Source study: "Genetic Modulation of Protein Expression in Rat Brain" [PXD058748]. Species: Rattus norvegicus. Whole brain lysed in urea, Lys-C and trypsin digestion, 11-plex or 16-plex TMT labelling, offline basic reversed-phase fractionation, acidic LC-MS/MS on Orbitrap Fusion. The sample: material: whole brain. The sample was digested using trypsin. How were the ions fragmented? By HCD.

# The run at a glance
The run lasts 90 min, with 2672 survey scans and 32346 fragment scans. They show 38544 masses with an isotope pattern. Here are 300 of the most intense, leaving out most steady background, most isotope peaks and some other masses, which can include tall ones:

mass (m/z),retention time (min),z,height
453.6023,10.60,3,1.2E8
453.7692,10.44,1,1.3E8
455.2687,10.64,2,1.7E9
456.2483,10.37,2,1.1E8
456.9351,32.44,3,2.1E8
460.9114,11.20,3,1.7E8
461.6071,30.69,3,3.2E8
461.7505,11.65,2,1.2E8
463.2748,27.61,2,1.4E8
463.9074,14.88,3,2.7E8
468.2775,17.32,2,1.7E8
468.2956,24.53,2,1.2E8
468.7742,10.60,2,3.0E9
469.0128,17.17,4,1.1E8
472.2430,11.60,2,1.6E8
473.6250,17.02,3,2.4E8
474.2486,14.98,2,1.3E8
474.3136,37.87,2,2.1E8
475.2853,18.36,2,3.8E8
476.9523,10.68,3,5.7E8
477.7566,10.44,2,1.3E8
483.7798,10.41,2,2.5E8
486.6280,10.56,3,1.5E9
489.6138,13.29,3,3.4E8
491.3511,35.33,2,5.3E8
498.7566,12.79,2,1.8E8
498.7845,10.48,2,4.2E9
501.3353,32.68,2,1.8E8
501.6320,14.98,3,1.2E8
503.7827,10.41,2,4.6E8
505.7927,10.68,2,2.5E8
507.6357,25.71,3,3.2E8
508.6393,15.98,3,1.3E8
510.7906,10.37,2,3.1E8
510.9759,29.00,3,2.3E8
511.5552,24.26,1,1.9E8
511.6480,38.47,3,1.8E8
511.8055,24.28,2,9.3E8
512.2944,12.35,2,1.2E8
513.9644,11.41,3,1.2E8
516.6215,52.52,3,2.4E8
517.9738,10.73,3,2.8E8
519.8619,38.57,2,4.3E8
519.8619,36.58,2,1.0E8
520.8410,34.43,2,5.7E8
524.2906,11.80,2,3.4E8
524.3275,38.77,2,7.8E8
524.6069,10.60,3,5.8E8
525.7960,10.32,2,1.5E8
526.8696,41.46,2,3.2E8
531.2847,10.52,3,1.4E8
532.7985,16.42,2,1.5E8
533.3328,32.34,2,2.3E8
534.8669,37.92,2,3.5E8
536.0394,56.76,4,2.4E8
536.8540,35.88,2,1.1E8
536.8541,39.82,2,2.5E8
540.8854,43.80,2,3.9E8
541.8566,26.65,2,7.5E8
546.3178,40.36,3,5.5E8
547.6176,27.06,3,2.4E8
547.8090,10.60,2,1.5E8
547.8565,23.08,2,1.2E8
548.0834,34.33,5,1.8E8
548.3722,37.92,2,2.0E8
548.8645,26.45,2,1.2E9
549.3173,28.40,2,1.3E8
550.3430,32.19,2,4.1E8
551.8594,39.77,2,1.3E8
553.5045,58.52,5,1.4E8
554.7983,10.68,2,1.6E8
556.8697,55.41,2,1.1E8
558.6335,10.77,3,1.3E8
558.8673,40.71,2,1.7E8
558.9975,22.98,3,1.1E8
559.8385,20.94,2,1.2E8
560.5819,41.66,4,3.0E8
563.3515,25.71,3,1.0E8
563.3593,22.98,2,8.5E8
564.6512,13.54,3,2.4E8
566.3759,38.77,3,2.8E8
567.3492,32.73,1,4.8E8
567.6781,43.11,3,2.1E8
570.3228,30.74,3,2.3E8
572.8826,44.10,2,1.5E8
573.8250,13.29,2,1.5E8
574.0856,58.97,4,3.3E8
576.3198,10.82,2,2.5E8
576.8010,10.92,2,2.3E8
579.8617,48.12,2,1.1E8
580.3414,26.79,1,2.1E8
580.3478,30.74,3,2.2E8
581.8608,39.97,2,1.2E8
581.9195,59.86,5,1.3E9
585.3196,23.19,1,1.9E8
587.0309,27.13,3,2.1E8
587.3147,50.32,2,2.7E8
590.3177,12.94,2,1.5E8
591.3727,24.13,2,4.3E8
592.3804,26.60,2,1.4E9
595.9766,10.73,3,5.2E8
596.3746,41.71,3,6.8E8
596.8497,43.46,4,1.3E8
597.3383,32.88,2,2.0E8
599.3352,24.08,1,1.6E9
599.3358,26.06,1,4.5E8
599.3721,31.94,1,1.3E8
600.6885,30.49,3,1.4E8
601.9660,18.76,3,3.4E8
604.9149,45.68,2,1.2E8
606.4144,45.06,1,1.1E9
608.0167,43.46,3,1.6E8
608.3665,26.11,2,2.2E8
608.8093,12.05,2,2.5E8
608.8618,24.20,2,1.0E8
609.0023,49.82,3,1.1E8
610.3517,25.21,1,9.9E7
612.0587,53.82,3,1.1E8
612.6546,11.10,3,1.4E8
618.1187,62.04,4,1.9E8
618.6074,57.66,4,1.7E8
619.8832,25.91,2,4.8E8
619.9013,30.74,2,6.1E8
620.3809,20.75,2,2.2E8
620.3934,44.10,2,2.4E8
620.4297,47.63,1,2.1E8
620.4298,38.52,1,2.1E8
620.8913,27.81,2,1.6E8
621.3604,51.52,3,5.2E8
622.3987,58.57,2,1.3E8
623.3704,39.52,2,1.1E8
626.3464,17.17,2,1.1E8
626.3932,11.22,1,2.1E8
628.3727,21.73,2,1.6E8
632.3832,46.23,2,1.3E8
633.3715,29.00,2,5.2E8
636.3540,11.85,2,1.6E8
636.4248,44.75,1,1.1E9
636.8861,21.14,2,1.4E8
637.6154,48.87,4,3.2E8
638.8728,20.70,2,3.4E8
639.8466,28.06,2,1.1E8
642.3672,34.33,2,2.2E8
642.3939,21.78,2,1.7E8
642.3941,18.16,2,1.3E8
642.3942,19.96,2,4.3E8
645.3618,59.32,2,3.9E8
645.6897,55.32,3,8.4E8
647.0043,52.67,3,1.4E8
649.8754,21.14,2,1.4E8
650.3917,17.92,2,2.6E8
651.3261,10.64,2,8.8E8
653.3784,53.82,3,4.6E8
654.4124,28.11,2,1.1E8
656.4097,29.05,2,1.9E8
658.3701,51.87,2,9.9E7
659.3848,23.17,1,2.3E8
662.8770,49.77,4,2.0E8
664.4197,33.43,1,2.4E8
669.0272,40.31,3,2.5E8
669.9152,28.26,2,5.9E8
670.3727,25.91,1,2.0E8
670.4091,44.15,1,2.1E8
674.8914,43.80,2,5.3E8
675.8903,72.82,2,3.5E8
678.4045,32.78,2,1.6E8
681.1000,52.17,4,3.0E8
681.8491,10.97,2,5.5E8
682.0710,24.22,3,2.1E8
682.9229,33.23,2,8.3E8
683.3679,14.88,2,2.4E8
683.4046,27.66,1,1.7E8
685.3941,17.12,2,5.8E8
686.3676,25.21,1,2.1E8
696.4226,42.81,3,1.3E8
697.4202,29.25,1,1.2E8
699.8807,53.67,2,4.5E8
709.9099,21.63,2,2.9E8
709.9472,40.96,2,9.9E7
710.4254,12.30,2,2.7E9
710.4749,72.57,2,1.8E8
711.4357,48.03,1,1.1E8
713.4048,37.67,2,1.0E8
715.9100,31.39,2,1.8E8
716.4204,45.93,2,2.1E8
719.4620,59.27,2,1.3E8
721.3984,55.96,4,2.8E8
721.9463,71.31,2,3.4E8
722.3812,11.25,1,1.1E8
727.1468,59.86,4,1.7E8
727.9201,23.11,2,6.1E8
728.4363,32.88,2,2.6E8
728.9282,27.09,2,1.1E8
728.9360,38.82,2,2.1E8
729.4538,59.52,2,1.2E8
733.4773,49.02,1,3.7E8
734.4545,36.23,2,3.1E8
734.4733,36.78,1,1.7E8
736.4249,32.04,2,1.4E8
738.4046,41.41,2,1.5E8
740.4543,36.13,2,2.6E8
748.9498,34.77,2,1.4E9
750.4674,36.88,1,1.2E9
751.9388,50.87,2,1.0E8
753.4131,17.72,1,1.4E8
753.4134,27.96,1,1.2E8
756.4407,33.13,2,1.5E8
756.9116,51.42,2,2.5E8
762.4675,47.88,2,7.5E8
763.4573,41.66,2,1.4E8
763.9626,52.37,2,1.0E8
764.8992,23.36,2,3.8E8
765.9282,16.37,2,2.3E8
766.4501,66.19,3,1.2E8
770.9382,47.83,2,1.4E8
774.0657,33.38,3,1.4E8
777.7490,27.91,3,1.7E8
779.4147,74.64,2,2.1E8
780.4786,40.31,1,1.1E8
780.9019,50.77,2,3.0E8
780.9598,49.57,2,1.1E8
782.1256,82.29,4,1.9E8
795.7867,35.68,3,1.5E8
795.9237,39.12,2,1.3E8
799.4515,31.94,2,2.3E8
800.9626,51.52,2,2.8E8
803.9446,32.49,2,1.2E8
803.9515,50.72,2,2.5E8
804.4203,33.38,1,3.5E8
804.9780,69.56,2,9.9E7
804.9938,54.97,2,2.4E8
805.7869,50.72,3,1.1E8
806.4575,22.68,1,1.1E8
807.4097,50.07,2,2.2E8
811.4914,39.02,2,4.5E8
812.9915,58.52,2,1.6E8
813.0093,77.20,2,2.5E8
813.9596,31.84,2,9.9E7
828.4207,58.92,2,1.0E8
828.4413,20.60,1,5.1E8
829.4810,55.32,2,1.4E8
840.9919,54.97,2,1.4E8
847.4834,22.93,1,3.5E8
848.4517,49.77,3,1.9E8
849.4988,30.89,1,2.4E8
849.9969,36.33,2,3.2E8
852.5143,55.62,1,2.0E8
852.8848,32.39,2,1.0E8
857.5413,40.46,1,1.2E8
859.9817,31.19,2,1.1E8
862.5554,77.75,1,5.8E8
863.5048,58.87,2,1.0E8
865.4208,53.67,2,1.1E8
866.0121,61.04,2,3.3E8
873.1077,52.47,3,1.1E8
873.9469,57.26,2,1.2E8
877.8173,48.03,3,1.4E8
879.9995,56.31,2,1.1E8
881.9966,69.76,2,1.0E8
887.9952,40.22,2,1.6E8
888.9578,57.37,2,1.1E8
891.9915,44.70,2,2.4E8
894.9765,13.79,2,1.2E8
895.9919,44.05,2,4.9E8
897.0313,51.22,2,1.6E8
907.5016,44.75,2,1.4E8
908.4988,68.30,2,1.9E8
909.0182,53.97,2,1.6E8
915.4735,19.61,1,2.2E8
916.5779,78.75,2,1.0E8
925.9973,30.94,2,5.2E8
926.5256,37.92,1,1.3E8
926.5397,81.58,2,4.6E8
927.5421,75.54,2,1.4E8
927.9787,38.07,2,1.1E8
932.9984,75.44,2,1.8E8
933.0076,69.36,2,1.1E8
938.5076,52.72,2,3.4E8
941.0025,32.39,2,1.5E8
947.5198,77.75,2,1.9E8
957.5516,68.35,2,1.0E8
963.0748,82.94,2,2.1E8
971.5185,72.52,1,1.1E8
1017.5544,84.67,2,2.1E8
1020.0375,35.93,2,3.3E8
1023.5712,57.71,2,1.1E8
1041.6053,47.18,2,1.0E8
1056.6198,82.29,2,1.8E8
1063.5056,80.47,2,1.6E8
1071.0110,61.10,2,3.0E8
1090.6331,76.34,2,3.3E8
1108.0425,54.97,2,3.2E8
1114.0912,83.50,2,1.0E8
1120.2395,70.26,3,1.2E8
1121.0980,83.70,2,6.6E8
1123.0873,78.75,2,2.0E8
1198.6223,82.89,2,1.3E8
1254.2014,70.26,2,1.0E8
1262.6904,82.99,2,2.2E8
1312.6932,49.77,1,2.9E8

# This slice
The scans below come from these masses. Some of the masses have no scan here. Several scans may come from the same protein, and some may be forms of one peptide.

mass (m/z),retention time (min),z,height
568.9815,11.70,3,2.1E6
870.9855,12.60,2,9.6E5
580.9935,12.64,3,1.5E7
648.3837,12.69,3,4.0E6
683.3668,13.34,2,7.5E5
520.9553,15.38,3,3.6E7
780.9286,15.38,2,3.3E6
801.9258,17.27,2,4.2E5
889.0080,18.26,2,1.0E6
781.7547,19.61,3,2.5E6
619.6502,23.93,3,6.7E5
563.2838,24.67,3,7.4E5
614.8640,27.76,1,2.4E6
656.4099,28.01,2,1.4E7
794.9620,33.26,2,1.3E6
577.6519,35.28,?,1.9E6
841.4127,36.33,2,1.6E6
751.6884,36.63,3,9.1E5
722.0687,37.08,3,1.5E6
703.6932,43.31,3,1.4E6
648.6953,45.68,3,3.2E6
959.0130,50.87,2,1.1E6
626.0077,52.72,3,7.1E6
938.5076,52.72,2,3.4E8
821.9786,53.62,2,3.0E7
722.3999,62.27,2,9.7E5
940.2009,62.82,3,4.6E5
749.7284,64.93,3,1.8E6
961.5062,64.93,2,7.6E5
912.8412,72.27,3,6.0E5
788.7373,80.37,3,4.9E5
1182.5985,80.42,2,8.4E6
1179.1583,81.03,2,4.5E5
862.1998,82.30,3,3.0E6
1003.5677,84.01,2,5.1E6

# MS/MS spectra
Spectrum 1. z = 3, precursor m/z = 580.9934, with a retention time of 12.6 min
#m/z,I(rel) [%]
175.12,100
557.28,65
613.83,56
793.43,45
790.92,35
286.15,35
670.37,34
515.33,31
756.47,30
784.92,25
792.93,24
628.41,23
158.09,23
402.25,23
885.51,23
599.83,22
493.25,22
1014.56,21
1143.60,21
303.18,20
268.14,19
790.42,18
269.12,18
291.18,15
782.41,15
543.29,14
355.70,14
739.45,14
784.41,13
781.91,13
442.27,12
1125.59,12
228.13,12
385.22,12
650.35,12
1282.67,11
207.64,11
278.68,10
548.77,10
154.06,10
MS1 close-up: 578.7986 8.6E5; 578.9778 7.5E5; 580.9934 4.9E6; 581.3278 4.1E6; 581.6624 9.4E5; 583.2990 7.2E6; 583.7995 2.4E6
Sequences that fit: {"[TMTpro]-HREEEQLLVQR": 0.99}
Protein: Protein bassoon (Bsn, O88778)
Interpreted peaks: y1-NH3+ 158.09, y1+ 175.12, VQ internal 228.13, y2-NH3+ 286.15, b2-NH3++ 291.18, y2+ 303.18, b3-NH3++ 355.70, y3-NH3+ 385.22, y3+ 402.25, b1+ 442.27, b5++ 493.25, y4+ 515.33, b6-NH3++ 548.77, b6++ 557.28, b7++ 613.83, y5+ 628.41, y10++ 650.35, b8++ 670.37, y6-NH3+ 739.45, y6+ 756.47, y7+ 885.51, y8+ 1014.56, y9-H2O+ 1125.59, y9+ 1143.60, y10-NH3+ 1282.67

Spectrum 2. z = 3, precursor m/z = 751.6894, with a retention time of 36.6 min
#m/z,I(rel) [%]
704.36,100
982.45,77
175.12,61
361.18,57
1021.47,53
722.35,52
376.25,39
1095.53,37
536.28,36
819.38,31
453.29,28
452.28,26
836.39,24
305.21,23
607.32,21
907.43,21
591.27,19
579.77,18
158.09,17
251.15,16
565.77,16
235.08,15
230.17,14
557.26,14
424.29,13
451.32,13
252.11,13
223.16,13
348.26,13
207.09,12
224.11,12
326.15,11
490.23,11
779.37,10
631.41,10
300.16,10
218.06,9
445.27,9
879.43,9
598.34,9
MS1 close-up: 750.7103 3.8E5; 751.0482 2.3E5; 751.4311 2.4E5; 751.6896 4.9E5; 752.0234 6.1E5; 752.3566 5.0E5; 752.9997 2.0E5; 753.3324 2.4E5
Sequences that fit: {"[TMTpro]-AC[Carbamidomethyl]ADGGANHLYDLTEGER": 0.99}
Protein: Thiamine pyrophosphokinase (Tpk1, A0A9K3Y7A3)
Interpreted peaks: y1-NH3+ 158.09, y1+ 175.12, HL-CO internal 223.16, NH-CO internal 224.11, HL internal 251.15, NH internal 252.11, cleaved tag 305.21, a1+ 348.26, y3+ 361.18, b1+ 376.25, y4+ 490.23, b2+ 536.28, b9++ 579.77, y5+ 591.27, b3+ 607.32, y6+ 704.36, b4+ 722.35, b5+ 779.37, y7+ 819.38, b6+ 836.39, a7+ 879.43, b7+ 907.43, y8+ 982.45, b8+ 1021.47, y9+ 1095.53

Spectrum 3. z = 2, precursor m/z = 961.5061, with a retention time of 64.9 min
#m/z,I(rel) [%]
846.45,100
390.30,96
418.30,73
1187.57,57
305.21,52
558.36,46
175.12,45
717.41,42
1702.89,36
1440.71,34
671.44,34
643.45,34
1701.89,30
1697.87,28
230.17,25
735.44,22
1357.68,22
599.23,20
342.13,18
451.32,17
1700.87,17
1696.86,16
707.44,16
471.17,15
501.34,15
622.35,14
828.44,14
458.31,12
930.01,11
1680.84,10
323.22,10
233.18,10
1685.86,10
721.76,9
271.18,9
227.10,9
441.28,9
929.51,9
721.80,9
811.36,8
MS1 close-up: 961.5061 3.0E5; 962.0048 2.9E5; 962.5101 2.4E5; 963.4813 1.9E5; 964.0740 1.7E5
Sequences that fit: {"[TMTpro]-IM[Oxidation]GIPEDEQMGLLR": 0.99}
Protein: Myosin-9 (Myh9, Q62812)
Interpreted peaks: y1+ 175.12, PE internal 227.10, y2-NH3+ 271.18, cleaved tag 305.21, PED internal 342.13, a1+ 390.30, b1+ 418.30, y4-NH3+ 441.28, y4+ 458.31, PEDE internal 471.17, b2-CH4SO+ 501.34, b3-CH4SO+ 558.36, PEDEQ internal 599.23, b3+ 622.35, b4-CH4SO+ 671.44, a4+ 707.44, y6+ 717.41, b4+ 735.44, y7-H2O+ 828.44, y7+ 846.45, p-CH4SO++ 929.51, p-CH4SO++ iso1 930.01, y10+ 1187.57, y12+ 1357.68, y13-CH4SO+ 1440.71

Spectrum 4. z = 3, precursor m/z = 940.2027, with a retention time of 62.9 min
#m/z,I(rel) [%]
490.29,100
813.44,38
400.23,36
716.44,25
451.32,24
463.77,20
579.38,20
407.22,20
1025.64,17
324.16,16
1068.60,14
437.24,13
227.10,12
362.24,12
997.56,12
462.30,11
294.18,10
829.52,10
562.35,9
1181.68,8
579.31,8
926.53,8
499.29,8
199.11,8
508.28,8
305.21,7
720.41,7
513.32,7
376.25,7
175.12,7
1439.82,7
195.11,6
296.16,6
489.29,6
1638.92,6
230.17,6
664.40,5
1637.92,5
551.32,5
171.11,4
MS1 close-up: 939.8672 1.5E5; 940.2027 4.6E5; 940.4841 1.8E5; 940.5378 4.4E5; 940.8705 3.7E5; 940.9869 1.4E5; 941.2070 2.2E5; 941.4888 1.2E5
Sequences that fit: {"[TMTpro]-GQPPELAALPTPESTPVLHQK[TMTpro]": 0.99}
Protein: Semaphorin 6D (Sema6d, A0A0G2JZC4)
Interpreted peaks: PT-CO internal 171.11, PP internal 195.11, PT internal 199.11, PE internal 227.10, PTP internal 296.16, cleaved tag 305.21, PPE internal 324.16, b1+ 362.24, PPEL internal 437.24, y1+ 451.32, a2+ 462.30, b2+ 490.29, PPELA internal 508.28, y6++ 513.32, y2-NH3+ 562.35, PPELAA internal 579.31, y2+ 579.38, y3+ 716.44, y10++ 720.41, b5+ 813.44, y4+ 829.52, b6+ 926.53, b7+ 997.56, y6+ 1025.64, b8+ 1068.60, b9+ 1181.68, y10+ 1439.82, y12+ 1637.92, y12+ iso1 1638.92

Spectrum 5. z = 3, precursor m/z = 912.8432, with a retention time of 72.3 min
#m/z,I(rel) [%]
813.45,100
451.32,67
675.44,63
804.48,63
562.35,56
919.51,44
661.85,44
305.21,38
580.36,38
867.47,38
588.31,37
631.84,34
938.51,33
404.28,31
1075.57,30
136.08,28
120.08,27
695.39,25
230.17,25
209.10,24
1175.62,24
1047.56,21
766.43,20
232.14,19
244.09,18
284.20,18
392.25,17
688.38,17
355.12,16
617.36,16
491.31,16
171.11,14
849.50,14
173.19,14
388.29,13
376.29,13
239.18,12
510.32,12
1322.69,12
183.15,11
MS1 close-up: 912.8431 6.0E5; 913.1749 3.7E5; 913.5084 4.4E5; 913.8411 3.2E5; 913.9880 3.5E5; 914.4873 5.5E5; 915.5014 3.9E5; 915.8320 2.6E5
Sequences that fit: {"[TMTpro]-VSALEDQQFLIIHATADEK[TMTpro]": 0.99}
Protein: A-type potassium channel modulatory protein DPP6 (Dpp6, P46101)
Interpreted peaks: imm. F 120.08, HA internal 209.10, DQ internal 244.09, cleaved tag 305.21, a1+ 376.29, b1+ 404.28, y1+ 451.32, b2+ 491.31, b3+ 562.35, y2+ 580.36, b4+ 675.44, y3+ 695.39, y4+ 766.43, b5+ 804.48, y5+ 867.47, b6+ 919.51, y6+ 938.51, b7+ 1047.56, y7+ 1075.57, b8+ 1175.62, b9+ 1322.69

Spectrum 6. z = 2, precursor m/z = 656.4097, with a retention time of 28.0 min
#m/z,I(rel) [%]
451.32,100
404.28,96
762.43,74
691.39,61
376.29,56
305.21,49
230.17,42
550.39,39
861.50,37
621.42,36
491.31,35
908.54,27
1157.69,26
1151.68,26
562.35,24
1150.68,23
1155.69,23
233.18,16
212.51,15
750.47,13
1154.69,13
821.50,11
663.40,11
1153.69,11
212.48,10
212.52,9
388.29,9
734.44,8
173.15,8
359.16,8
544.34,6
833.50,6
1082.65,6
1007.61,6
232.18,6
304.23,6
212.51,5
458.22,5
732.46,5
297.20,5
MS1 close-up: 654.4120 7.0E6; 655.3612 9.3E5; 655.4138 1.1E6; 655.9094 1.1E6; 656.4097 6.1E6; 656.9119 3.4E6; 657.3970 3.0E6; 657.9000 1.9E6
Sequences that fit: {"[TMTpro]-VSAEAVK[TMTpro]": 0.90}
Protein: Protein phosphatase 1A (Ppm1a, P20650)
Interpreted peaks: cleaved tag 305.21, SAEA internal 359.16, a1+ 376.29, b1+ 404.28, y1+ 451.32, b2+ 491.31, b3-H2O+ 544.34, y2+ 550.39, b3+ 562.35, y3+ 621.42, a4+ 663.40, b4+ 691.39, y4-H2O+ 732.46, a5+ 734.44, y4+ 750.47, b5+ 762.43, y5+ 821.50, a6+ 833.50, b6+ 861.50, y6+ 908.54

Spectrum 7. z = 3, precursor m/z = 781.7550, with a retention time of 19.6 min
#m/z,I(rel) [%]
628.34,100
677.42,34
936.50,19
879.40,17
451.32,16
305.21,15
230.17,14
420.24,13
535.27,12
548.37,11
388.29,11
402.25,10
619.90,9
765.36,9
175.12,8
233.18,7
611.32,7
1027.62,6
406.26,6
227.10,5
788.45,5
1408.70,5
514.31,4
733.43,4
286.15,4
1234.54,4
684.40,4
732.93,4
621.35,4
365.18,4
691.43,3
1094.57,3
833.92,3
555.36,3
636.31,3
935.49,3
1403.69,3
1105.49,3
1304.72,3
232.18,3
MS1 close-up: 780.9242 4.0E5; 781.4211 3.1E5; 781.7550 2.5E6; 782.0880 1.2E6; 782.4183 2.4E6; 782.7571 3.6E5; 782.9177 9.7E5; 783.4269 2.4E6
Sequences that fit: {"[TMTpro]-DDTENPEEK[TMTpro]PEK[TMTpro]": 0.99}
Protein: Chromodomain helicase DNA binding protein 3 (Chd3, A0A8I6GIY0)
Interpreted peaks: cleaved tag 305.21, b1+ 420.24, y1+ 451.32, b2+ 535.27, y4++ 555.36, b3+ 636.31, y3+ 677.42, y6++ 684.40, y7++ 732.93, y7++ iso1 733.43, b4+ 765.36, PEEK[TMTpro] internal 788.45, b9++ 833.92, b5+ 879.40, b7+ 1105.49, b8+ 1234.54
Further peaks fit a co-eluting peptide: [TMTpro]-TGGTLSDPEVQR, charge 2, m/z 782.42; its peaks: y1+ 175.12, y3+ 402.25, b4+ 621.35, y5+ 628.34, b7+ 936.50

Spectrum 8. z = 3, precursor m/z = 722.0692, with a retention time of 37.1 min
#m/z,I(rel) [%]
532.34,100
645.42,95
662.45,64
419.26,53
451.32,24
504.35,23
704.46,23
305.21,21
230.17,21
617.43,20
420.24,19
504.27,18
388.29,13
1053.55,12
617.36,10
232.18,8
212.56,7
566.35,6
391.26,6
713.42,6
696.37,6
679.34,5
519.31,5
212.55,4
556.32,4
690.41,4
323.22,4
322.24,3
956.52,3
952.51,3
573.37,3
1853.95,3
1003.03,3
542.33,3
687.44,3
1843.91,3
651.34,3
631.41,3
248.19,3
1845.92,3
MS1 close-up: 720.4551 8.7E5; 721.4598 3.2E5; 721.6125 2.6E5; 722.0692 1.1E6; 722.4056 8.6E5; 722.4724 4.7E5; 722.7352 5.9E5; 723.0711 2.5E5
Sequences that fit: {"[TMTpro]-DVC[Carbamidomethyl]K[TMTpro]PNEFDK[TMTpro]": 0.90}
Protein: Protein Shroom2 (Shroom2, Q7TP36)
Interpreted peaks: cleaved tag 305.21, b1+ 420.24, y1+ 451.32, b2+ 519.31, b4++ 556.32, y2+ 566.35, a3+ 651.34, b3+ 679.34, y3+ 713.42, y6+ 1053.55

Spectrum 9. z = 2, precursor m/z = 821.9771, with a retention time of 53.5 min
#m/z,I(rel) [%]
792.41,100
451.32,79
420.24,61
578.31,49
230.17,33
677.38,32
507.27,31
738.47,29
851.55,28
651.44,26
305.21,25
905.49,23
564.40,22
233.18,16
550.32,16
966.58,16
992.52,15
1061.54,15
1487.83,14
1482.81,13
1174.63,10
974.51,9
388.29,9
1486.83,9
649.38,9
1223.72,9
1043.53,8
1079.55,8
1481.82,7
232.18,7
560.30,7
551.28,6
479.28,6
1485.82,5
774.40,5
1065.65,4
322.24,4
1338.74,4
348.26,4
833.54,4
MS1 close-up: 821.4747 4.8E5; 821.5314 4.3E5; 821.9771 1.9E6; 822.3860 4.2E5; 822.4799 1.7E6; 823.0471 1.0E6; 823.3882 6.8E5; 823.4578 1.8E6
Sequences that fit: {"[TMTpro]-DSAVDLSSLK[TMTpro]": 0.99}
Protein: Protein bassoon (Bsn, O88778)
Interpreted peaks: cleaved tag 305.21, b1+ 420.24, y1+ 451.32, a2+ 479.28, b2+ 507.27, a3+ 550.32, b3-H2O+ 560.30, y2+ 564.40, b3+ 578.31, a4+ 649.38, y3+ 651.44, b4+ 677.38, y4+ 738.47, b5-H2O+ 774.40, b5+ 792.41, y5-H2O+ 833.54, y5+ 851.55, b6+ 905.49, y6+ 966.58, b7-H2O+ 974.51, b7+ 992.52, b8-H2O+ 1061.54, y7+ 1065.65, b8+ 1079.55, b9-H2O+ 1174.63, y9+ 1223.72

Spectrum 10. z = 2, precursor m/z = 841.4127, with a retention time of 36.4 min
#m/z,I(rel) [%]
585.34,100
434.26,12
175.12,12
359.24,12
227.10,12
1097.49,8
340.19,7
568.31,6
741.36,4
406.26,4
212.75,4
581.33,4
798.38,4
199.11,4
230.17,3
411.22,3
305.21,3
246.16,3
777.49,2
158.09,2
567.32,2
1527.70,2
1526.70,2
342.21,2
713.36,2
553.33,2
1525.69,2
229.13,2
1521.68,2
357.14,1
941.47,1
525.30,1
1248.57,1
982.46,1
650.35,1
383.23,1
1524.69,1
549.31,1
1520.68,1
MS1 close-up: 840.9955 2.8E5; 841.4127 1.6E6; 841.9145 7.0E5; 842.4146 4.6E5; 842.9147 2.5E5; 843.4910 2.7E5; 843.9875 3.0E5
Sequences that fit: {"[TMTpro]-EFC[Carbamidomethyl]GPSDPEIAR": 0.99}
Protein: Nucleoside diphosphate kinase homolog 7 (Nme7, Q9QXL7)
Interpreted peaks: y1-NH3+ 158.09, y1+ 175.12, PE-CO internal 199.11, PE internal 227.10, y2-NH3+ 229.13, y2+ 246.16, cleaved tag 305.21, PEI internal 340.19, y3-NH3+ 342.21, GPSD internal 357.14, y3+ 359.24, a1+ 406.26, PEIA internal 411.22, b1+ 434.26, a2+ 553.33, y5-H2O+ 567.32, y5-NH3+ 568.31, b2+ 581.33, y5+ 585.34, a3+ 713.36, b3+ 741.36, b4+ 798.38, y9+ 941.47, b6+ 982.46, b7+ 1097.49, y11+ 1248.57

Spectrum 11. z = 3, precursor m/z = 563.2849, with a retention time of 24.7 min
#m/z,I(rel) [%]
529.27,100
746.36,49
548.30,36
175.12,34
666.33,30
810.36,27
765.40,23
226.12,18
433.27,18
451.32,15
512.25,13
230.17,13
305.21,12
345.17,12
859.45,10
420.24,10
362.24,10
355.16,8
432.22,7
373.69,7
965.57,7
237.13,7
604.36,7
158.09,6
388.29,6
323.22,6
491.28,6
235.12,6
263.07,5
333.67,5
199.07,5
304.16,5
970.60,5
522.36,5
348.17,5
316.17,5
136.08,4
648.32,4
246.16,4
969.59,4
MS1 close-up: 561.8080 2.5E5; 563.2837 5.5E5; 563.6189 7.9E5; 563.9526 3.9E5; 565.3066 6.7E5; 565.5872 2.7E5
Sequences that fit: {"[TMTpro]-GADM[Oxidation]DIVHPQER": 0.99}
Protein: Adhesion G protein-coupled receptor B3 (Adgrb3, D4A831)
Interpreted peaks: y1-NH3+ 158.09, y1+ 175.12, PQ internal 226.12, HP internal 235.12, VH internal 237.13, DM[Oxidation] internal 263.07, y2+ 304.16, cleaved tag 305.21, y5++ 333.67, PQE internal 355.16, b1+ 362.24, y3+ 432.22, b2+ 433.27, y4-NH3+ 512.25, y4+ 529.27, b3+ 548.30, y5-H2O+ 648.32, y5+ 666.33, b5-CH4SO+ 746.36, y6+ 765.40, b5+ 810.36, b6-CH4SO+ 859.45

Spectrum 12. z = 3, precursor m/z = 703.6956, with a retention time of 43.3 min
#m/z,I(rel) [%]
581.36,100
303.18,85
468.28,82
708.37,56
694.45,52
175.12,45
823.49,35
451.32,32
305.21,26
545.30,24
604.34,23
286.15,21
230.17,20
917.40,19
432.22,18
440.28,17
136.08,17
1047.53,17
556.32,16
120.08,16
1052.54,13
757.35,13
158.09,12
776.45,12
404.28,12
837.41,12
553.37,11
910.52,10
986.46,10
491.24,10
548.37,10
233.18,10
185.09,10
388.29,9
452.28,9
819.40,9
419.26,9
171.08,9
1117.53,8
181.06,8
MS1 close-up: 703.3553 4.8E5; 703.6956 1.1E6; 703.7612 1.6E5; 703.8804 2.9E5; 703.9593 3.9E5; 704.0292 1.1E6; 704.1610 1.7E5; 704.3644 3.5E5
Sequences that fit: {"[TMTpro]-VTTTSIESPFNHGC[Carbamidomethyl]VR": 0.90}
Protein: Palmitoyltransferase ZDHHC17 (Zdhhc17, E9PTT0)
Interpreted peaks: imm. F 120.08, y1-NH3+ 158.09, y1+ 175.12, cleaved tag 305.21, b1+ 404.28, y4+ 491.24, b5-H2O+ 776.45, y8+ 986.46

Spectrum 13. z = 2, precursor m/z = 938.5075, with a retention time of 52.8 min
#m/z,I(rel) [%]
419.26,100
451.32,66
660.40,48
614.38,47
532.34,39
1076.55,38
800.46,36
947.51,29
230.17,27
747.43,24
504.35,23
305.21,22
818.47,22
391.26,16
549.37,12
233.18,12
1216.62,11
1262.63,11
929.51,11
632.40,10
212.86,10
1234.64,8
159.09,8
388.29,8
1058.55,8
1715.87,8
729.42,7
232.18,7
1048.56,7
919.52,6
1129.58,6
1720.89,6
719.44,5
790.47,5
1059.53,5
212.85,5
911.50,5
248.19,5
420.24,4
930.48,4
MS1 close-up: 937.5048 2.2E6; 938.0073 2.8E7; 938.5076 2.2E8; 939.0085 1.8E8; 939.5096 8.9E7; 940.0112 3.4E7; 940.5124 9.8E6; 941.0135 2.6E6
Sequences that fit: {"[TMTpro]-NLQSAEEWYK[TMTpro]": 0.99}
Protein: Alpha-internexin (Ina, P23565)
Interpreted peaks: imm. W 159.09, cleaved tag 305.21, a1+ 391.26, b1+ 419.26, y1+ 451.32, a2+ 504.35, b2+ 532.34, y2+ 614.38, a3+ 632.40, b3+ 660.40, a4+ 719.44, b4-H2O+ 729.42, b4+ 747.43, a5+ 790.47, y3+ 800.46, b5+ 818.47, y4-H2O+ 911.50, a6+ 919.52, y4+ 929.51, b6-NH3+ 930.48, b6+ 947.51, a7+ 1048.56, y5+ 1058.55, b7-NH3+ 1059.53, b7+ 1076.55, y6+ 1129.58, y7+ 1216.62, a8+ 1234.64, b8+ 1262.63

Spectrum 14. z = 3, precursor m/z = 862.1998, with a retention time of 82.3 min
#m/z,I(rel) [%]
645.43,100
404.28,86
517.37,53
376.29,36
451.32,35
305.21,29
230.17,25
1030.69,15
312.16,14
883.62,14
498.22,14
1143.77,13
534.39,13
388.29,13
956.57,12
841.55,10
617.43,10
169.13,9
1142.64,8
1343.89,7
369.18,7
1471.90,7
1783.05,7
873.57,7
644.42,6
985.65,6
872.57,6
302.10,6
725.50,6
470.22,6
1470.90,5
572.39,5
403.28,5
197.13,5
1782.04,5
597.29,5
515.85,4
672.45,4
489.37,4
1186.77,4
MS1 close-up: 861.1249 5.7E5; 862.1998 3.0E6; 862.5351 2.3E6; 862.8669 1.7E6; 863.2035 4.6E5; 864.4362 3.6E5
Sequences that fit: {"[TMTpro]-VLQPVDGEVSILFK[TMTpro]K[TMTpro]": 0.99}
Protein: CD166 antigen (Alcam, O35112)
Interpreted peaks: PV-CO internal 169.13, PV internal 197.13, DGE internal 302.10, cleaved tag 305.21, PVD internal 312.16, PVDG internal 369.18, a1+ 376.29, b1+ 404.28, y1+ 451.32, a2+ 489.37, PVDGE internal 498.22, y3++ 515.85, b2+ 517.37, y4++ 572.39, PVDGEV internal 597.29, a3+ 617.43, b3+ 645.43, y6++ 672.45, b5+ 841.55, y2+ 883.62, b6+ 956.57, y3+ 1030.69, b8+ 1142.64, y4+ 1143.77, y6+ 1343.89

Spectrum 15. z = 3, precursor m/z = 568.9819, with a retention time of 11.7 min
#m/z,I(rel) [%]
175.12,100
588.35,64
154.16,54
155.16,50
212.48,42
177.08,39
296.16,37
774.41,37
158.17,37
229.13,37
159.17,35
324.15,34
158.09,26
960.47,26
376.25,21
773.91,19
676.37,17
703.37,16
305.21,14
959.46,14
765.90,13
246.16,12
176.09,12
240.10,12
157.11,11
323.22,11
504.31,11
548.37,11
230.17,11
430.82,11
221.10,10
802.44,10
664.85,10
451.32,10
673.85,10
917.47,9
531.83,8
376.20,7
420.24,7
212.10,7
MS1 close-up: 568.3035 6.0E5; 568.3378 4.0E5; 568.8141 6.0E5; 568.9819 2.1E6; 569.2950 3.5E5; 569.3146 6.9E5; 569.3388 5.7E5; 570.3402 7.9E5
Sequences that fit: {"[TMTpro]-AQQRDVDGATLAR": 0.99}
Protein: Alpha-internexin (Ina, P23565)
Interpreted peaks: y1-H2O+ 157.11, y1-NH3+ 158.09, y1+ 175.12, y2-NH3+ 229.13, y2+ 246.16, cleaved tag 305.21, b1+ 376.25, b2+ 504.31, y6+ 588.35, b10-H2O++ 664.85, b10++ 673.85, y7+ 703.37, y8+ 802.44, y9+ 917.47

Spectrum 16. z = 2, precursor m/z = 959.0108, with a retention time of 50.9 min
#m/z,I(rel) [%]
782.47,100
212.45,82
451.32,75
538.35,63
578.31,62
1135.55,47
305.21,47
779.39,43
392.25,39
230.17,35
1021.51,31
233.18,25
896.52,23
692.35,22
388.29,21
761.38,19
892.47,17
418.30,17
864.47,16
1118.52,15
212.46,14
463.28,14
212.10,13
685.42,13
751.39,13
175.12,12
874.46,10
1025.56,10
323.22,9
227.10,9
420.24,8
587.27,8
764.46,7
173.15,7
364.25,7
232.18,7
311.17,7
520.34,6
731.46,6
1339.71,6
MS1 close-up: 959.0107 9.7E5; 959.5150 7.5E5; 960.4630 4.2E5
Sequences that fit: {"[TMTpro]-SADNSLENPFSK[TMTpro]": 0.99}
Protein: Disabled homolog 2 (Dab2, O88797)
Interpreted peaks: NP internal 212.10, cleaved tag 305.21, a1+ 364.25, b1+ 392.25, y1+ 451.32, b2+ 463.28, y2-H2O+ 520.34, y2+ 538.35, b3+ 578.31, y3+ 685.42, b4+ 692.35, a5+ 751.39, b5-H2O+ 761.38, y4-H2O+ 764.46, b5+ 779.39, y4+ 782.47, a6+ 864.47, b6-H2O+ 874.46, b6+ 892.47, y5+ 896.52, b7+ 1021.51, y6+ 1025.56, b8-NH3+ 1118.52, b8+ 1135.55, y9+ 1339.71

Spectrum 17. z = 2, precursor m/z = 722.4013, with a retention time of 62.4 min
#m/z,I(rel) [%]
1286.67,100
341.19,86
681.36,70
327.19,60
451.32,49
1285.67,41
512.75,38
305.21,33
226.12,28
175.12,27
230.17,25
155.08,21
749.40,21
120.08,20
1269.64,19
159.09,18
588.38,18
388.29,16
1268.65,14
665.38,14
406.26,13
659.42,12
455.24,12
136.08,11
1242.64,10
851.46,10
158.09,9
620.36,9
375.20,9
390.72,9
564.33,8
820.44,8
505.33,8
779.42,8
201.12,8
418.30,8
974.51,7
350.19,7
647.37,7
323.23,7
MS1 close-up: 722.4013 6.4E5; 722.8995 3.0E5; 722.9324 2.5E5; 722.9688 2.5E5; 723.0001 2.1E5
Sequences that fit: {"[TMTpro]-TSATWFALSR": 0.99}
Protein: Sodium/potassium-transporting ATPase subunit alpha-1 (Atp1a1, P06685)
Interpreted peaks: imm. F 120.08, y1-NH3+ 158.09, imm. W 159.09, y1+ 175.12, cleaved tag 305.21, b1+ 406.26, b3+ 564.33, b4-H2O+ 647.37, b4+ 665.38, y6+ 779.42, b5+ 851.46

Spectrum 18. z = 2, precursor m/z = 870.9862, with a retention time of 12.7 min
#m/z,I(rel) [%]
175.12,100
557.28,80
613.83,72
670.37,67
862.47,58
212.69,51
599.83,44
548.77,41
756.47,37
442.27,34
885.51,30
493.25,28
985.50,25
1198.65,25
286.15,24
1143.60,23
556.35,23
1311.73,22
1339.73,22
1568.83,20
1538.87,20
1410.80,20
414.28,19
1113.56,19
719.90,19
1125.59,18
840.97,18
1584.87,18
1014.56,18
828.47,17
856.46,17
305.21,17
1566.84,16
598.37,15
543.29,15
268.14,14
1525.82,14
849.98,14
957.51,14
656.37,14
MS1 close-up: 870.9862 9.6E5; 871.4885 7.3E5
Same neutral mass as scan 1, at another charge and at about the same time. Shared peaks include that scan's b6++, b7++, b8++, y1+, y6+, y7+, y8+ and y9+.
Sequences that fit: {"[TMTpro]-HREEEQLLVQR": 0.99}
Protein: Protein bassoon (Bsn, O88778)
Interpreted peaks: y1+ 175.12, y2-NH3+ 286.15, cleaved tag 305.21, a1+ 414.28, b1+ 442.27, b5++ 493.25, b6-NH3++ 548.77, b6++ 557.28, b2+ 598.37, b7++ 613.83, b8++ 670.37, b9++ 719.90, y6+ 756.47, a4+ 828.47, b4+ 856.46, p-NH3++ 862.47, y7+ 885.51, a5+ 957.51, b5+ 985.50, y8+ 1014.56, b6+ 1113.56, y9-H2O+ 1125.59, y9+ 1143.60, a8+ 1311.73, b8+ 1339.73, a10+ 1538.87, b10+ 1566.84

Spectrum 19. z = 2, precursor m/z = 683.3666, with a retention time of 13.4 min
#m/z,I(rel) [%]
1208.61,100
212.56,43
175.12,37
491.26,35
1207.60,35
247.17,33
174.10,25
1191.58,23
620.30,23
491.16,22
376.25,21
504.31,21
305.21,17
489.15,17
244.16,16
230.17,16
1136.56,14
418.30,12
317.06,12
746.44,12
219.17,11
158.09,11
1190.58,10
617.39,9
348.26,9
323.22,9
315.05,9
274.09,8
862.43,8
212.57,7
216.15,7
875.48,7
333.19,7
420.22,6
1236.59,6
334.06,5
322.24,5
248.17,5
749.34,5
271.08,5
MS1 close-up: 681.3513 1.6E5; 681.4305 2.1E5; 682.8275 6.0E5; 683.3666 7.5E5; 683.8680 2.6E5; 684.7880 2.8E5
Sequences that fit: {"[TMTpro]-AQLEEASSAR": 0.99}
Protein: Alpha-internexin (Ina, P23565)
Interpreted peaks: y1-NH3+ 158.09, y1+ 175.12, cleaved tag 305.21, y3+ 333.19, a1+ 348.26, b1+ 376.25, y4+ 420.22, y5+ 491.26, b2+ 504.31, b3+ 617.39, y6+ 620.30, b4+ 746.44, y7+ 749.34, y8+ 862.43, b5+ 875.48

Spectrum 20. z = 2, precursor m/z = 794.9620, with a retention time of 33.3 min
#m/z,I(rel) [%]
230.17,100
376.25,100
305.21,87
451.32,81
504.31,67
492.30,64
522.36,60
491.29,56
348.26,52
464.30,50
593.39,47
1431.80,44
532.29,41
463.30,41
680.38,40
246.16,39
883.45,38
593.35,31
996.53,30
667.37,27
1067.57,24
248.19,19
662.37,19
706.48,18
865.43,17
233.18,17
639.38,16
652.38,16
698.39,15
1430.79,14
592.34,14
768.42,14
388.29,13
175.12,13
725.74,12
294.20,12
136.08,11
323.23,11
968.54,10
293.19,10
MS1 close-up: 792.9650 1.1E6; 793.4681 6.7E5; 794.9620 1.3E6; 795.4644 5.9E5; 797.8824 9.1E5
Sequences that fit: {"[TMTpro]-AQYESLAAK[TMTpro]": 0.99}
Protein: Alpha-internexin (Ina, P23565)
Interpreted peaks: imm. Y 136.08, cleaved tag 305.21, a1+ 348.26, b1+ 376.25, y1+ 451.32, b2+ 504.31, y2+ 522.36, y3+ 593.39, a3+ 639.38, b3+ 667.37, y4+ 706.48, b5-H2O+ 865.43, b5+ 883.45, a6+ 968.54, b6+ 996.53, b7+ 1067.57

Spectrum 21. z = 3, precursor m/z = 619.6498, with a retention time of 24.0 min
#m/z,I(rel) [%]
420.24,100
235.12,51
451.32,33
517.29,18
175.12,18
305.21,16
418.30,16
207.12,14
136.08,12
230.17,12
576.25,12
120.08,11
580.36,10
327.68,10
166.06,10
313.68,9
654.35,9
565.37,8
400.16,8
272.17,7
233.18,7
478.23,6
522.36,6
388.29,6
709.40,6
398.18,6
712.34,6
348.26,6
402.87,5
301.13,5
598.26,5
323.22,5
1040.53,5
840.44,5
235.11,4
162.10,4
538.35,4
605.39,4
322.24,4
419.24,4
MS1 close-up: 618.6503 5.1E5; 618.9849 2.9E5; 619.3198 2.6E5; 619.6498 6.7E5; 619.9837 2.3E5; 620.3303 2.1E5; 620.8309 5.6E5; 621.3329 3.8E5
Sequences that fit: {"[TMTpro]-DPHYAEMEEK[TMTpro]": 0.99}
Protein: Chromodomain helicase DNA binding protein 3 (Chd3, A0A8I6GIY0)
Interpreted peaks: imm. Y 136.08, PH-CO internal 207.12, YA internal 235.11, PH internal 235.12, HY internal 301.13, cleaved tag 305.21, b3++ 327.68, PHY internal 398.18, b1+ 420.24, y1+ 451.32, b2+ 517.29, y2+ 580.36, PHYAE internal 598.26, b3+ 654.35, y3+ 709.40, y4+ 840.44, y6+ 1040.53

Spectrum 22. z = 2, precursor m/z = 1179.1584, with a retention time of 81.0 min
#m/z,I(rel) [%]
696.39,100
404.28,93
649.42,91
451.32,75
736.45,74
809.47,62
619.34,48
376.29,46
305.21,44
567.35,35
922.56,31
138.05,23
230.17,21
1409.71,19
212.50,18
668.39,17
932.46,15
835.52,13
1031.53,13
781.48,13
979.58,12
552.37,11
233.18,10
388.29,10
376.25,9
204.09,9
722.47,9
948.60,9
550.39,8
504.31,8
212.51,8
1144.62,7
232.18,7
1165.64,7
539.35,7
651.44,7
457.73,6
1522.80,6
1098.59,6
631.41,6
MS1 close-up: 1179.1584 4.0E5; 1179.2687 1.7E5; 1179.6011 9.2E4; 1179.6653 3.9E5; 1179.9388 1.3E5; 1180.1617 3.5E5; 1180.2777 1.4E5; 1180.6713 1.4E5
Sequences that fit: {"[TMTpro]-VYELLGGEEDIVSPTK[TMTpro]": 0.99}
Protein: FYVE, RhoGEF and PH domain-containing protein 1 (Fgd1, A0A8I5ZMG2)
Interpreted peaks: cleaved tag 305.21, a1+ 376.29, b1+ 404.28, y1+ 451.32, a2+ 539.35, y2+ 552.37, b2+ 567.35, y3-H2O+ 631.41, y3+ 649.42, a3+ 668.39, b3+ 696.39, y4+ 736.45, a4+ 781.48, b4+ 809.47, y5+ 835.52, b5+ 922.56, y6+ 948.60, b6+ 979.58, b8+ 1165.64, b10+ 1409.71, b11+ 1522.80

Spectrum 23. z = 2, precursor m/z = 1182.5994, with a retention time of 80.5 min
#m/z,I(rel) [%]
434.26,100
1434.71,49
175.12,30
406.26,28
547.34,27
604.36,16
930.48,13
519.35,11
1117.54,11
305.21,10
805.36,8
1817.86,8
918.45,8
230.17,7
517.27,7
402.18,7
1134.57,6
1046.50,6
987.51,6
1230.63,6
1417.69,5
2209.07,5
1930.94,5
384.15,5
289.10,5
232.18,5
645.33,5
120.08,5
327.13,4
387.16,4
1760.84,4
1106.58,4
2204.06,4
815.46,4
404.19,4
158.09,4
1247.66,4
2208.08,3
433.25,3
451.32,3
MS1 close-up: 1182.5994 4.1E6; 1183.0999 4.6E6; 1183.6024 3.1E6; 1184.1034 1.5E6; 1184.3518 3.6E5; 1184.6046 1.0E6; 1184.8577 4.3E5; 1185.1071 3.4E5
Sequences that fit: {"[TMTpro]-EIGPNDGFLAQLC[Carbamidomethyl]QLNDR": 0.99}
Protein: Dual specificity protein phosphatase (Dusp3, A0ABK0LDS2)
Interpreted peaks: imm. F 120.08, y1-NH3+ 158.09, y1+ 175.12, C[Carbamidomethyl]Q internal 289.10, cleaved tag 305.21, PND internal 327.13, GPND internal 384.15, y3-NH3+ 387.16, QLC[Carbamidomethyl] internal 402.18, y3+ 404.19, a1+ 406.26, b1+ 434.26, y4+ 517.27, a2+ 519.35, b2+ 547.34, b3+ 604.36, y5+ 645.33, y6+ 805.36, b5+ 815.46, y7+ 918.45, b6+ 930.48, b7+ 987.51, y8+ 1046.50, a8+ 1106.58, y9+ 1117.54, b8+ 1134.57, y10+ 1230.63, b9+ 1247.66, y12-NH3+ 1417.69, y12+ 1434.71, y15+ 1760.84, y16+ 1817.86, y17+ 1930.94

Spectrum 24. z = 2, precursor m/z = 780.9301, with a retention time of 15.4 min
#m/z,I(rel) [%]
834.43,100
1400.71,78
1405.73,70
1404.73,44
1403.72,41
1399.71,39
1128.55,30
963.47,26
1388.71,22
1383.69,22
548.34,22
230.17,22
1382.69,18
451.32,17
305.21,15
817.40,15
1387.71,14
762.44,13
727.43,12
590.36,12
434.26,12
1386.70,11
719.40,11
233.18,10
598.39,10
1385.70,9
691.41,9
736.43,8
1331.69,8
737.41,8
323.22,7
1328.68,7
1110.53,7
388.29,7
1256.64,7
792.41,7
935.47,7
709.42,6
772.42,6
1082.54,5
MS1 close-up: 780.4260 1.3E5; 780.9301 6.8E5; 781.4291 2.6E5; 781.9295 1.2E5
Sequences that fit: {"[TMTpro]-EREDEFK[TMTpro]": 0.99}
Protein: Mitochondrial fission regulator (Q7TP73)
Interpreted peaks: cleaved tag 305.21, b1+ 434.26, y1+ 451.32, b2+ 590.36, y2+ 598.39, a3+ 691.41, y3-H2O+ 709.42, b3+ 719.40, y3+ 727.43, p-NH3++ 772.42, b4-NH3+ 817.40, b4+ 834.43, a5+ 935.47, b5+ 963.47, a6+ 1082.54, b6+ 1110.53

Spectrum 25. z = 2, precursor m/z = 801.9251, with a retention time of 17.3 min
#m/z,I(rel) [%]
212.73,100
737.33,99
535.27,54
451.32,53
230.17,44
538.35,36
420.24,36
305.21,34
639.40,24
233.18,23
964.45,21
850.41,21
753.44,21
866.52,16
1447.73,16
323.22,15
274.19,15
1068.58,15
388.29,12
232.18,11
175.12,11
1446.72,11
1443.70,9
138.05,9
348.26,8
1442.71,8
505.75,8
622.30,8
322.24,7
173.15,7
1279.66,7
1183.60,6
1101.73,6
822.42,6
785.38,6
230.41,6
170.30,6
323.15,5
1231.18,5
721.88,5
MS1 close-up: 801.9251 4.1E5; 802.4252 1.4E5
Sequences that fit: {"[TMTpro]-DDSDINTSK[TMTpro]": 0.99}
Protein: SH3 and PX domains 2A (Sh3pxd2a, A0ABK0LP68)
Interpreted peaks: cleaved tag 305.21, b1+ 420.24, y1+ 451.32, b2+ 535.27, y2+ 538.35, b3+ 622.30, y3+ 639.40, b4+ 737.33, y4+ 753.44, a5+ 822.42, b5+ 850.41, y5+ 866.52, b6+ 964.45, y7+ 1068.58, y8+ 1183.60

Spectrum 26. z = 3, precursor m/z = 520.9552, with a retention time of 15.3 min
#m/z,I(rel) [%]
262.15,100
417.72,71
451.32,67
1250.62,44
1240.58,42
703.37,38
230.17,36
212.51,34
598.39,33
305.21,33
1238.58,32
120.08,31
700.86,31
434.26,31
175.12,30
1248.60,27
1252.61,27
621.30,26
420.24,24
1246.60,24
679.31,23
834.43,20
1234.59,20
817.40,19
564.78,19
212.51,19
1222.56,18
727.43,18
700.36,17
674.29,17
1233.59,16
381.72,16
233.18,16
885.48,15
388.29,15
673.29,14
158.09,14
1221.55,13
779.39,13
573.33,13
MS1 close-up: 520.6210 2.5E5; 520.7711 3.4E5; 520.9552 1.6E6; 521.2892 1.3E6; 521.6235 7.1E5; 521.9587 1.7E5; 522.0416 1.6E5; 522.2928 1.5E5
Same neutral mass as scan 24, in a different charge state and at about the same time. Recurring here: scan 24's b1+, b4+, y1+, y2+ and y3+.
Sequences that fit: {"[TMTpro]-EREDEFK[TMTpro]": 0.95}
Protein: Mitochondrial fission regulator (Q7TP73)
Interpreted peaks: imm. F 120.08, cleaved tag 305.21, b4++ 417.72, b1+ 434.26, y1+ 451.32, b2-NH3+ 573.33, y2+ 598.39, y3+ 727.43, b4-NH3+ 817.40, b4+ 834.43

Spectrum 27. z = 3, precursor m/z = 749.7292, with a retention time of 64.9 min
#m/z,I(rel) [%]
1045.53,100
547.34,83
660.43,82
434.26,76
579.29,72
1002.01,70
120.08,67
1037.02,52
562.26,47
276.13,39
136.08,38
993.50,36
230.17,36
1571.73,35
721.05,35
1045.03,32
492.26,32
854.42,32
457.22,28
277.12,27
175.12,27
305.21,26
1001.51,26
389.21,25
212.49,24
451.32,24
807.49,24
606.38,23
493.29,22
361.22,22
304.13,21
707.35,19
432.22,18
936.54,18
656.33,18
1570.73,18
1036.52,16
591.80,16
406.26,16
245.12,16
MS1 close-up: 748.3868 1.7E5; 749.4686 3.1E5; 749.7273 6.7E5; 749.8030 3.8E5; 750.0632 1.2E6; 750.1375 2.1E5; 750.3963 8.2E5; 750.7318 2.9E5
Sequences that fit: {"[TMTpro]-ELIFEETARFQPGYRS": 0.99}
Protein: Mitogen-activated protein kinase 1 (Mapk1, P63086)
Interpreted peaks: imm. F 120.08, imm. Y 136.08, y2-NH3+ 245.12, FE internal 277.12, cleaved tag 305.21, a1+ 406.26, b1+ 434.26, b2+ 547.34, y5-NH3+ 562.26, y5+ 579.29, y10++ 591.80, y11++ 656.33, b3+ 660.43, y6+ 707.35, b4+ 807.49, y7+ 854.42, b5+ 936.54, y8-NH3+ 993.50, y13-NH3+ 1570.73

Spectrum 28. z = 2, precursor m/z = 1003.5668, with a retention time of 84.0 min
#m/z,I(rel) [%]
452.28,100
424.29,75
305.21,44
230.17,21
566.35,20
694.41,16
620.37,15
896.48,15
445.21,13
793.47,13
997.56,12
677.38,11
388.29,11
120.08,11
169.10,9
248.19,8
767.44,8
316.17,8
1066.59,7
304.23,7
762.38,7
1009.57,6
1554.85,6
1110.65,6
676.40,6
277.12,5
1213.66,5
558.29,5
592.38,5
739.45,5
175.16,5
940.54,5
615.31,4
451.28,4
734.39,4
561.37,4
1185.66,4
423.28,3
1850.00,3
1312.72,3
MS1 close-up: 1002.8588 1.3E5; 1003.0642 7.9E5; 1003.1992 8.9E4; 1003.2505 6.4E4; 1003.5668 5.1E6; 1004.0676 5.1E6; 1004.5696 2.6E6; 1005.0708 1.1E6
Sequences that fit: {"[TMTpro]-FPAFELGFVQK[TMTpro]D": 0.99}
Protein: LanC like glutathione S-transferase 2 (Lancl2, A0ABK0LJ32)
Interpreted peaks: imm. F 120.08, PA internal 169.10, FE internal 277.12, cleaved tag 305.21, PAF internal 316.17, a1+ 424.29, PAFE internal 445.21, b1+ 452.28, PAFEL internal 558.29, QK[TMTpro] internal 561.37, y2+ 566.35, a3+ 592.38, PAFELG internal 615.31, b3+ 620.37, y3-H2O+ 676.40, y3-NH3+ 677.38, y3+ 694.41, a4+ 739.45, b4+ 767.44, y4+ 793.47, b5+ 896.48, y5+ 940.54, y6+ 997.56, b6+ 1009.57, b7+ 1066.59, y7+ 1110.65, a8+ 1185.66, b8+ 1213.66, b9+ 1312.72, y11+ 1554.85

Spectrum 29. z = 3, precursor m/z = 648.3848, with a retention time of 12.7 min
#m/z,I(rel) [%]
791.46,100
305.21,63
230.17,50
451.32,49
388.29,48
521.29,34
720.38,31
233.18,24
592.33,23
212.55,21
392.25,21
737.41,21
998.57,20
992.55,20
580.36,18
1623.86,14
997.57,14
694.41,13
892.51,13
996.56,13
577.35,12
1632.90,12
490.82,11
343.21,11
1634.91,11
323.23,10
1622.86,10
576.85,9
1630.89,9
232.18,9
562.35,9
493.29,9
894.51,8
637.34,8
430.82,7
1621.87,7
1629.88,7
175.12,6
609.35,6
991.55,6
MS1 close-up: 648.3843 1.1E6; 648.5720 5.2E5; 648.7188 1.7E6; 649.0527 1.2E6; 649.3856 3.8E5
Sequences that fit: {"[TMTpro]-SEAQK[TMTpro]PNEK[TMTpro]": 0.99}
Protein: Hypoxia up-regulated protein 1 (Hyou1, Q63617)
Interpreted peaks: cleaved tag 305.21, b1+ 392.25, y1+ 451.32, a2+ 493.29, b2+ 521.29, y2-H2O+ 562.35, b5++ 576.85, b5++ iso1 577.35, y2+ 580.36, b3+ 592.33, y3+ 694.41, b4+ 720.38, y4+ 791.46

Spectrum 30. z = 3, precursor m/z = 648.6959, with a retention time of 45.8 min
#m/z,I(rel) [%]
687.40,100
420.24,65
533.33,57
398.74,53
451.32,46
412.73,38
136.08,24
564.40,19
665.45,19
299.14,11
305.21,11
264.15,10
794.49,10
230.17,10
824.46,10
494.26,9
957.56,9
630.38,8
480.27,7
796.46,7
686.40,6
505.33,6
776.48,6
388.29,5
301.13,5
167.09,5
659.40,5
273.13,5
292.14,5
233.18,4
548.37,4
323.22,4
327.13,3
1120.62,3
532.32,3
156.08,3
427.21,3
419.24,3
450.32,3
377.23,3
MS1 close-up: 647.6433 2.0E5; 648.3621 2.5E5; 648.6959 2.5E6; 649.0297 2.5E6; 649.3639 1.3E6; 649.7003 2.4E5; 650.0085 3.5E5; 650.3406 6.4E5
Sequences that fit: {"[TMTpro]-DLPGHYYETLK[TMTpro]": 0.99}
Protein: Rho GTPase activating protein 23 (Arhgap23, F1M2D4)
Interpreted peaks: imm. Y 136.08, HY-CO internal 273.13, PGH internal 292.14, YY-CO internal 299.14, HY internal 301.13, cleaved tag 305.21, YY internal 327.13, b5++ 412.73, b1+ 420.24, y1+ 451.32, b6++ 494.26, a2+ 505.33, b2+ 533.33, y2+ 564.40, b3+ 630.38, a4+ 659.40, y3+ 665.45, b4+ 687.40, y4-H2O+ 776.48, y4+ 794.49, a5+ 796.46, b5+ 824.46, y5+ 957.56, y6+ 1120.62

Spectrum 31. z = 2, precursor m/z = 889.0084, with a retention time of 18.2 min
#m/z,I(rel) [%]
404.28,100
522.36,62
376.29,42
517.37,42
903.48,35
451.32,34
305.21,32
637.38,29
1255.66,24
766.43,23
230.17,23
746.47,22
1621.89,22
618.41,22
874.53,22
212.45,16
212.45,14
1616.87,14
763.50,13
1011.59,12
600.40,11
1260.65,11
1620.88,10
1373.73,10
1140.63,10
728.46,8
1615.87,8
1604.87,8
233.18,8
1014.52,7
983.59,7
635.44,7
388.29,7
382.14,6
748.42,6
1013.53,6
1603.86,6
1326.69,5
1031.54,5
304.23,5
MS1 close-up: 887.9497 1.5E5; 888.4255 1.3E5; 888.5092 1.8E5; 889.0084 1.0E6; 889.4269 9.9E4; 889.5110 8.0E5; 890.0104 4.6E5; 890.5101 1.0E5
Sequences that fit: {"[TMTpro]-VLTQQHEDAK[TMTpro]": 0.99}
Protein: Protein Shroom2 (Shroom2, Q7TP36)
Interpreted peaks: cleaved tag 305.21, a1+ 376.29, HED internal 382.14, b1+ 404.28, y1+ 451.32, b2+ 517.37, y2+ 522.36, b3-H2O+ 600.40, b3+ 618.41, y3+ 637.38, b4-H2O+ 728.46, b4+ 746.47, y4-H2O+ 748.42, y4+ 766.43, b5+ 874.53, y5+ 903.48, a6+ 983.59, b6+ 1011.59, y6-H2O+ 1013.53, y6-NH3+ 1014.52, y6+ 1031.54, b7+ 1140.63, b8+ 1255.66, y8+ 1260.65, b9+ 1326.69, y9+ 1373.73

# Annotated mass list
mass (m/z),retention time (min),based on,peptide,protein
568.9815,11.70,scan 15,[TMTpro]-AQQRDVDGATLAR,Ina
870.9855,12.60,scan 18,[TMTpro]-HREEEQLLVQR,Bsn
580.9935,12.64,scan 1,[TMTpro]-HREEEQLLVQR,Bsn
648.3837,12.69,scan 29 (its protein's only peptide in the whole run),[TMTpro]-SEAQK[TMTpro]PNEK[TMTpro],Hyou1 (rests on one peptide)
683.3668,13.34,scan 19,[TMTpro]-AQLEEASSAR,Ina
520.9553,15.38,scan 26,[TMTpro]-EREDEFK[TMTpro],Mitochondrial fission regulator (Q7TP73)
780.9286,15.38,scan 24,[TMTpro]-EREDEFK[TMTpro],Mitochondrial fission regulator (Q7TP73)
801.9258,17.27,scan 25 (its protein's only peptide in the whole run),[TMTpro]-DDSDINTSK[TMTpro],Sh3pxd2a (rests on one peptide)
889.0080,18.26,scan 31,[TMTpro]-VLTQQHEDAK[TMTpro],Shroom2
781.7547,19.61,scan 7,[TMTpro]-DDTENPEEK[TMTpro]PEK[TMTpro],Chd3
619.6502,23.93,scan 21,[TMTpro]-DPHYAEMEEK[TMTpro],Chd3
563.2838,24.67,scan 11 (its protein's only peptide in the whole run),[TMTpro]-GADM[Oxidation]DIVHPQER,Adgrb3 (rests on one peptide)
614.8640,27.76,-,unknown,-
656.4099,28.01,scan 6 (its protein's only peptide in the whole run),[TMTpro]-VSAEAVK[TMTpro],Ppm1a (rests on one peptide)
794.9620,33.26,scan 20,[TMTpro]-AQYESLAAK[TMTpro],Ina
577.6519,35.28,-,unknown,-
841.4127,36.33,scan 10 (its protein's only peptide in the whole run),[TMTpro]-EFC[Carbamidomethyl]GPSDPEIAR,Nme7 (rests on one peptide)
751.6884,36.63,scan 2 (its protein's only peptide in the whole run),[TMTpro]-AC[Carbamidomethyl]ADGGANHLYDLTEGER,Tpk1 (rests on one peptide)
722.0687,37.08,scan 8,[TMTpro]-DVC[Carbamidomethyl]K[TMTpro]PNEFDK[TMTpro],Shroom2
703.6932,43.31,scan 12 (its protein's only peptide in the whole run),[TMTpro]-VTTTSIESPFNHGC[Carbamidomethyl]VR,Zdhhc17 (rests on one peptide)
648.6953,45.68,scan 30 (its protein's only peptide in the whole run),[TMTpro]-DLPGHYYETLK[TMTpro],Arhgap23 (rests on one peptide)
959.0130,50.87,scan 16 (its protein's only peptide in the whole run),[TMTpro]-SADNSLENPFSK[TMTpro],Dab2 (rests on one peptide)
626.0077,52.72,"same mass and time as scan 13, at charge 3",[TMTpro]-NLQSAEEWYK[TMTpro],Ina
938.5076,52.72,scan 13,[TMTpro]-NLQSAEEWYK[TMTpro],Ina
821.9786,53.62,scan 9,[TMTpro]-DSAVDLSSLK[TMTpro],Bsn
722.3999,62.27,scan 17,[TMTpro]-TSATWFALSR,Atp1a1
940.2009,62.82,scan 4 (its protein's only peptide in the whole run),[TMTpro]-GQPPELAALPTPESTPVLHQK[TMTpro],Sema6d (rests on one peptide)
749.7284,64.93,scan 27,[TMTpro]-ELIFEETARFQPGYRS,Mapk1
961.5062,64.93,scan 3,[TMTpro]-IM[Oxidation]GIPEDEQMGLLR,Myh9
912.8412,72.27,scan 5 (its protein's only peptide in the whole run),[TMTpro]-VSALEDQQFLIIHATADEK[TMTpro],Dpp6 (rests on one peptide)
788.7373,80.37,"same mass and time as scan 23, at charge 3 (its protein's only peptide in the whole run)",[TMTpro]-EIGPNDGFLAQLC[Carbamidomethyl]QLNDR,Dusp3 (rests on one peptide)
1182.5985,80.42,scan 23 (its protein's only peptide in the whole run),[TMTpro]-EIGPNDGFLAQLC[Carbamidomethyl]QLNDR,Dusp3 (rests on one peptide)
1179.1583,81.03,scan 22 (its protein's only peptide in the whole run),[TMTpro]-VYELLGGEEDIVSPTK[TMTpro],Fgd1 (rests on one peptide)
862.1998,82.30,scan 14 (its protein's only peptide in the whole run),[TMTpro]-VLQPVDGEVSILFK[TMTpro]K[TMTpro],Alcam (rests on one peptide)
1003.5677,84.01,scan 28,[TMTpro]-FPAFELGFVQK[TMTpro]D,Lancl2

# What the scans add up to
- Scans 1, 9 and 18: 2 peptides of Protein bassoon (Bsn, O88778). These scans cover residues 2004-2013 and 2398-2408 of its 3938 residues.
- Scans 7 and 21: 2 peptides of Chromodomain helicase DNA binding protein 3 (Chd3, A0A8I6GIY0). These scans cover residues 666-675 and 1629-1640 of its 2113 residues.
- Scans 8 and 31: 2 peptides of Protein Shroom2 (Shroom2, Q7TP36). These scans cover residues 1285-1294 and 1344-1353 of its 1423 residues.
- Scans 13, 15, 19 and 20: 4 peptides of Alpha-internexin (Ina, P23565). These scans cover residues 152-161, 198-210 and 270-288 of its 505 residues.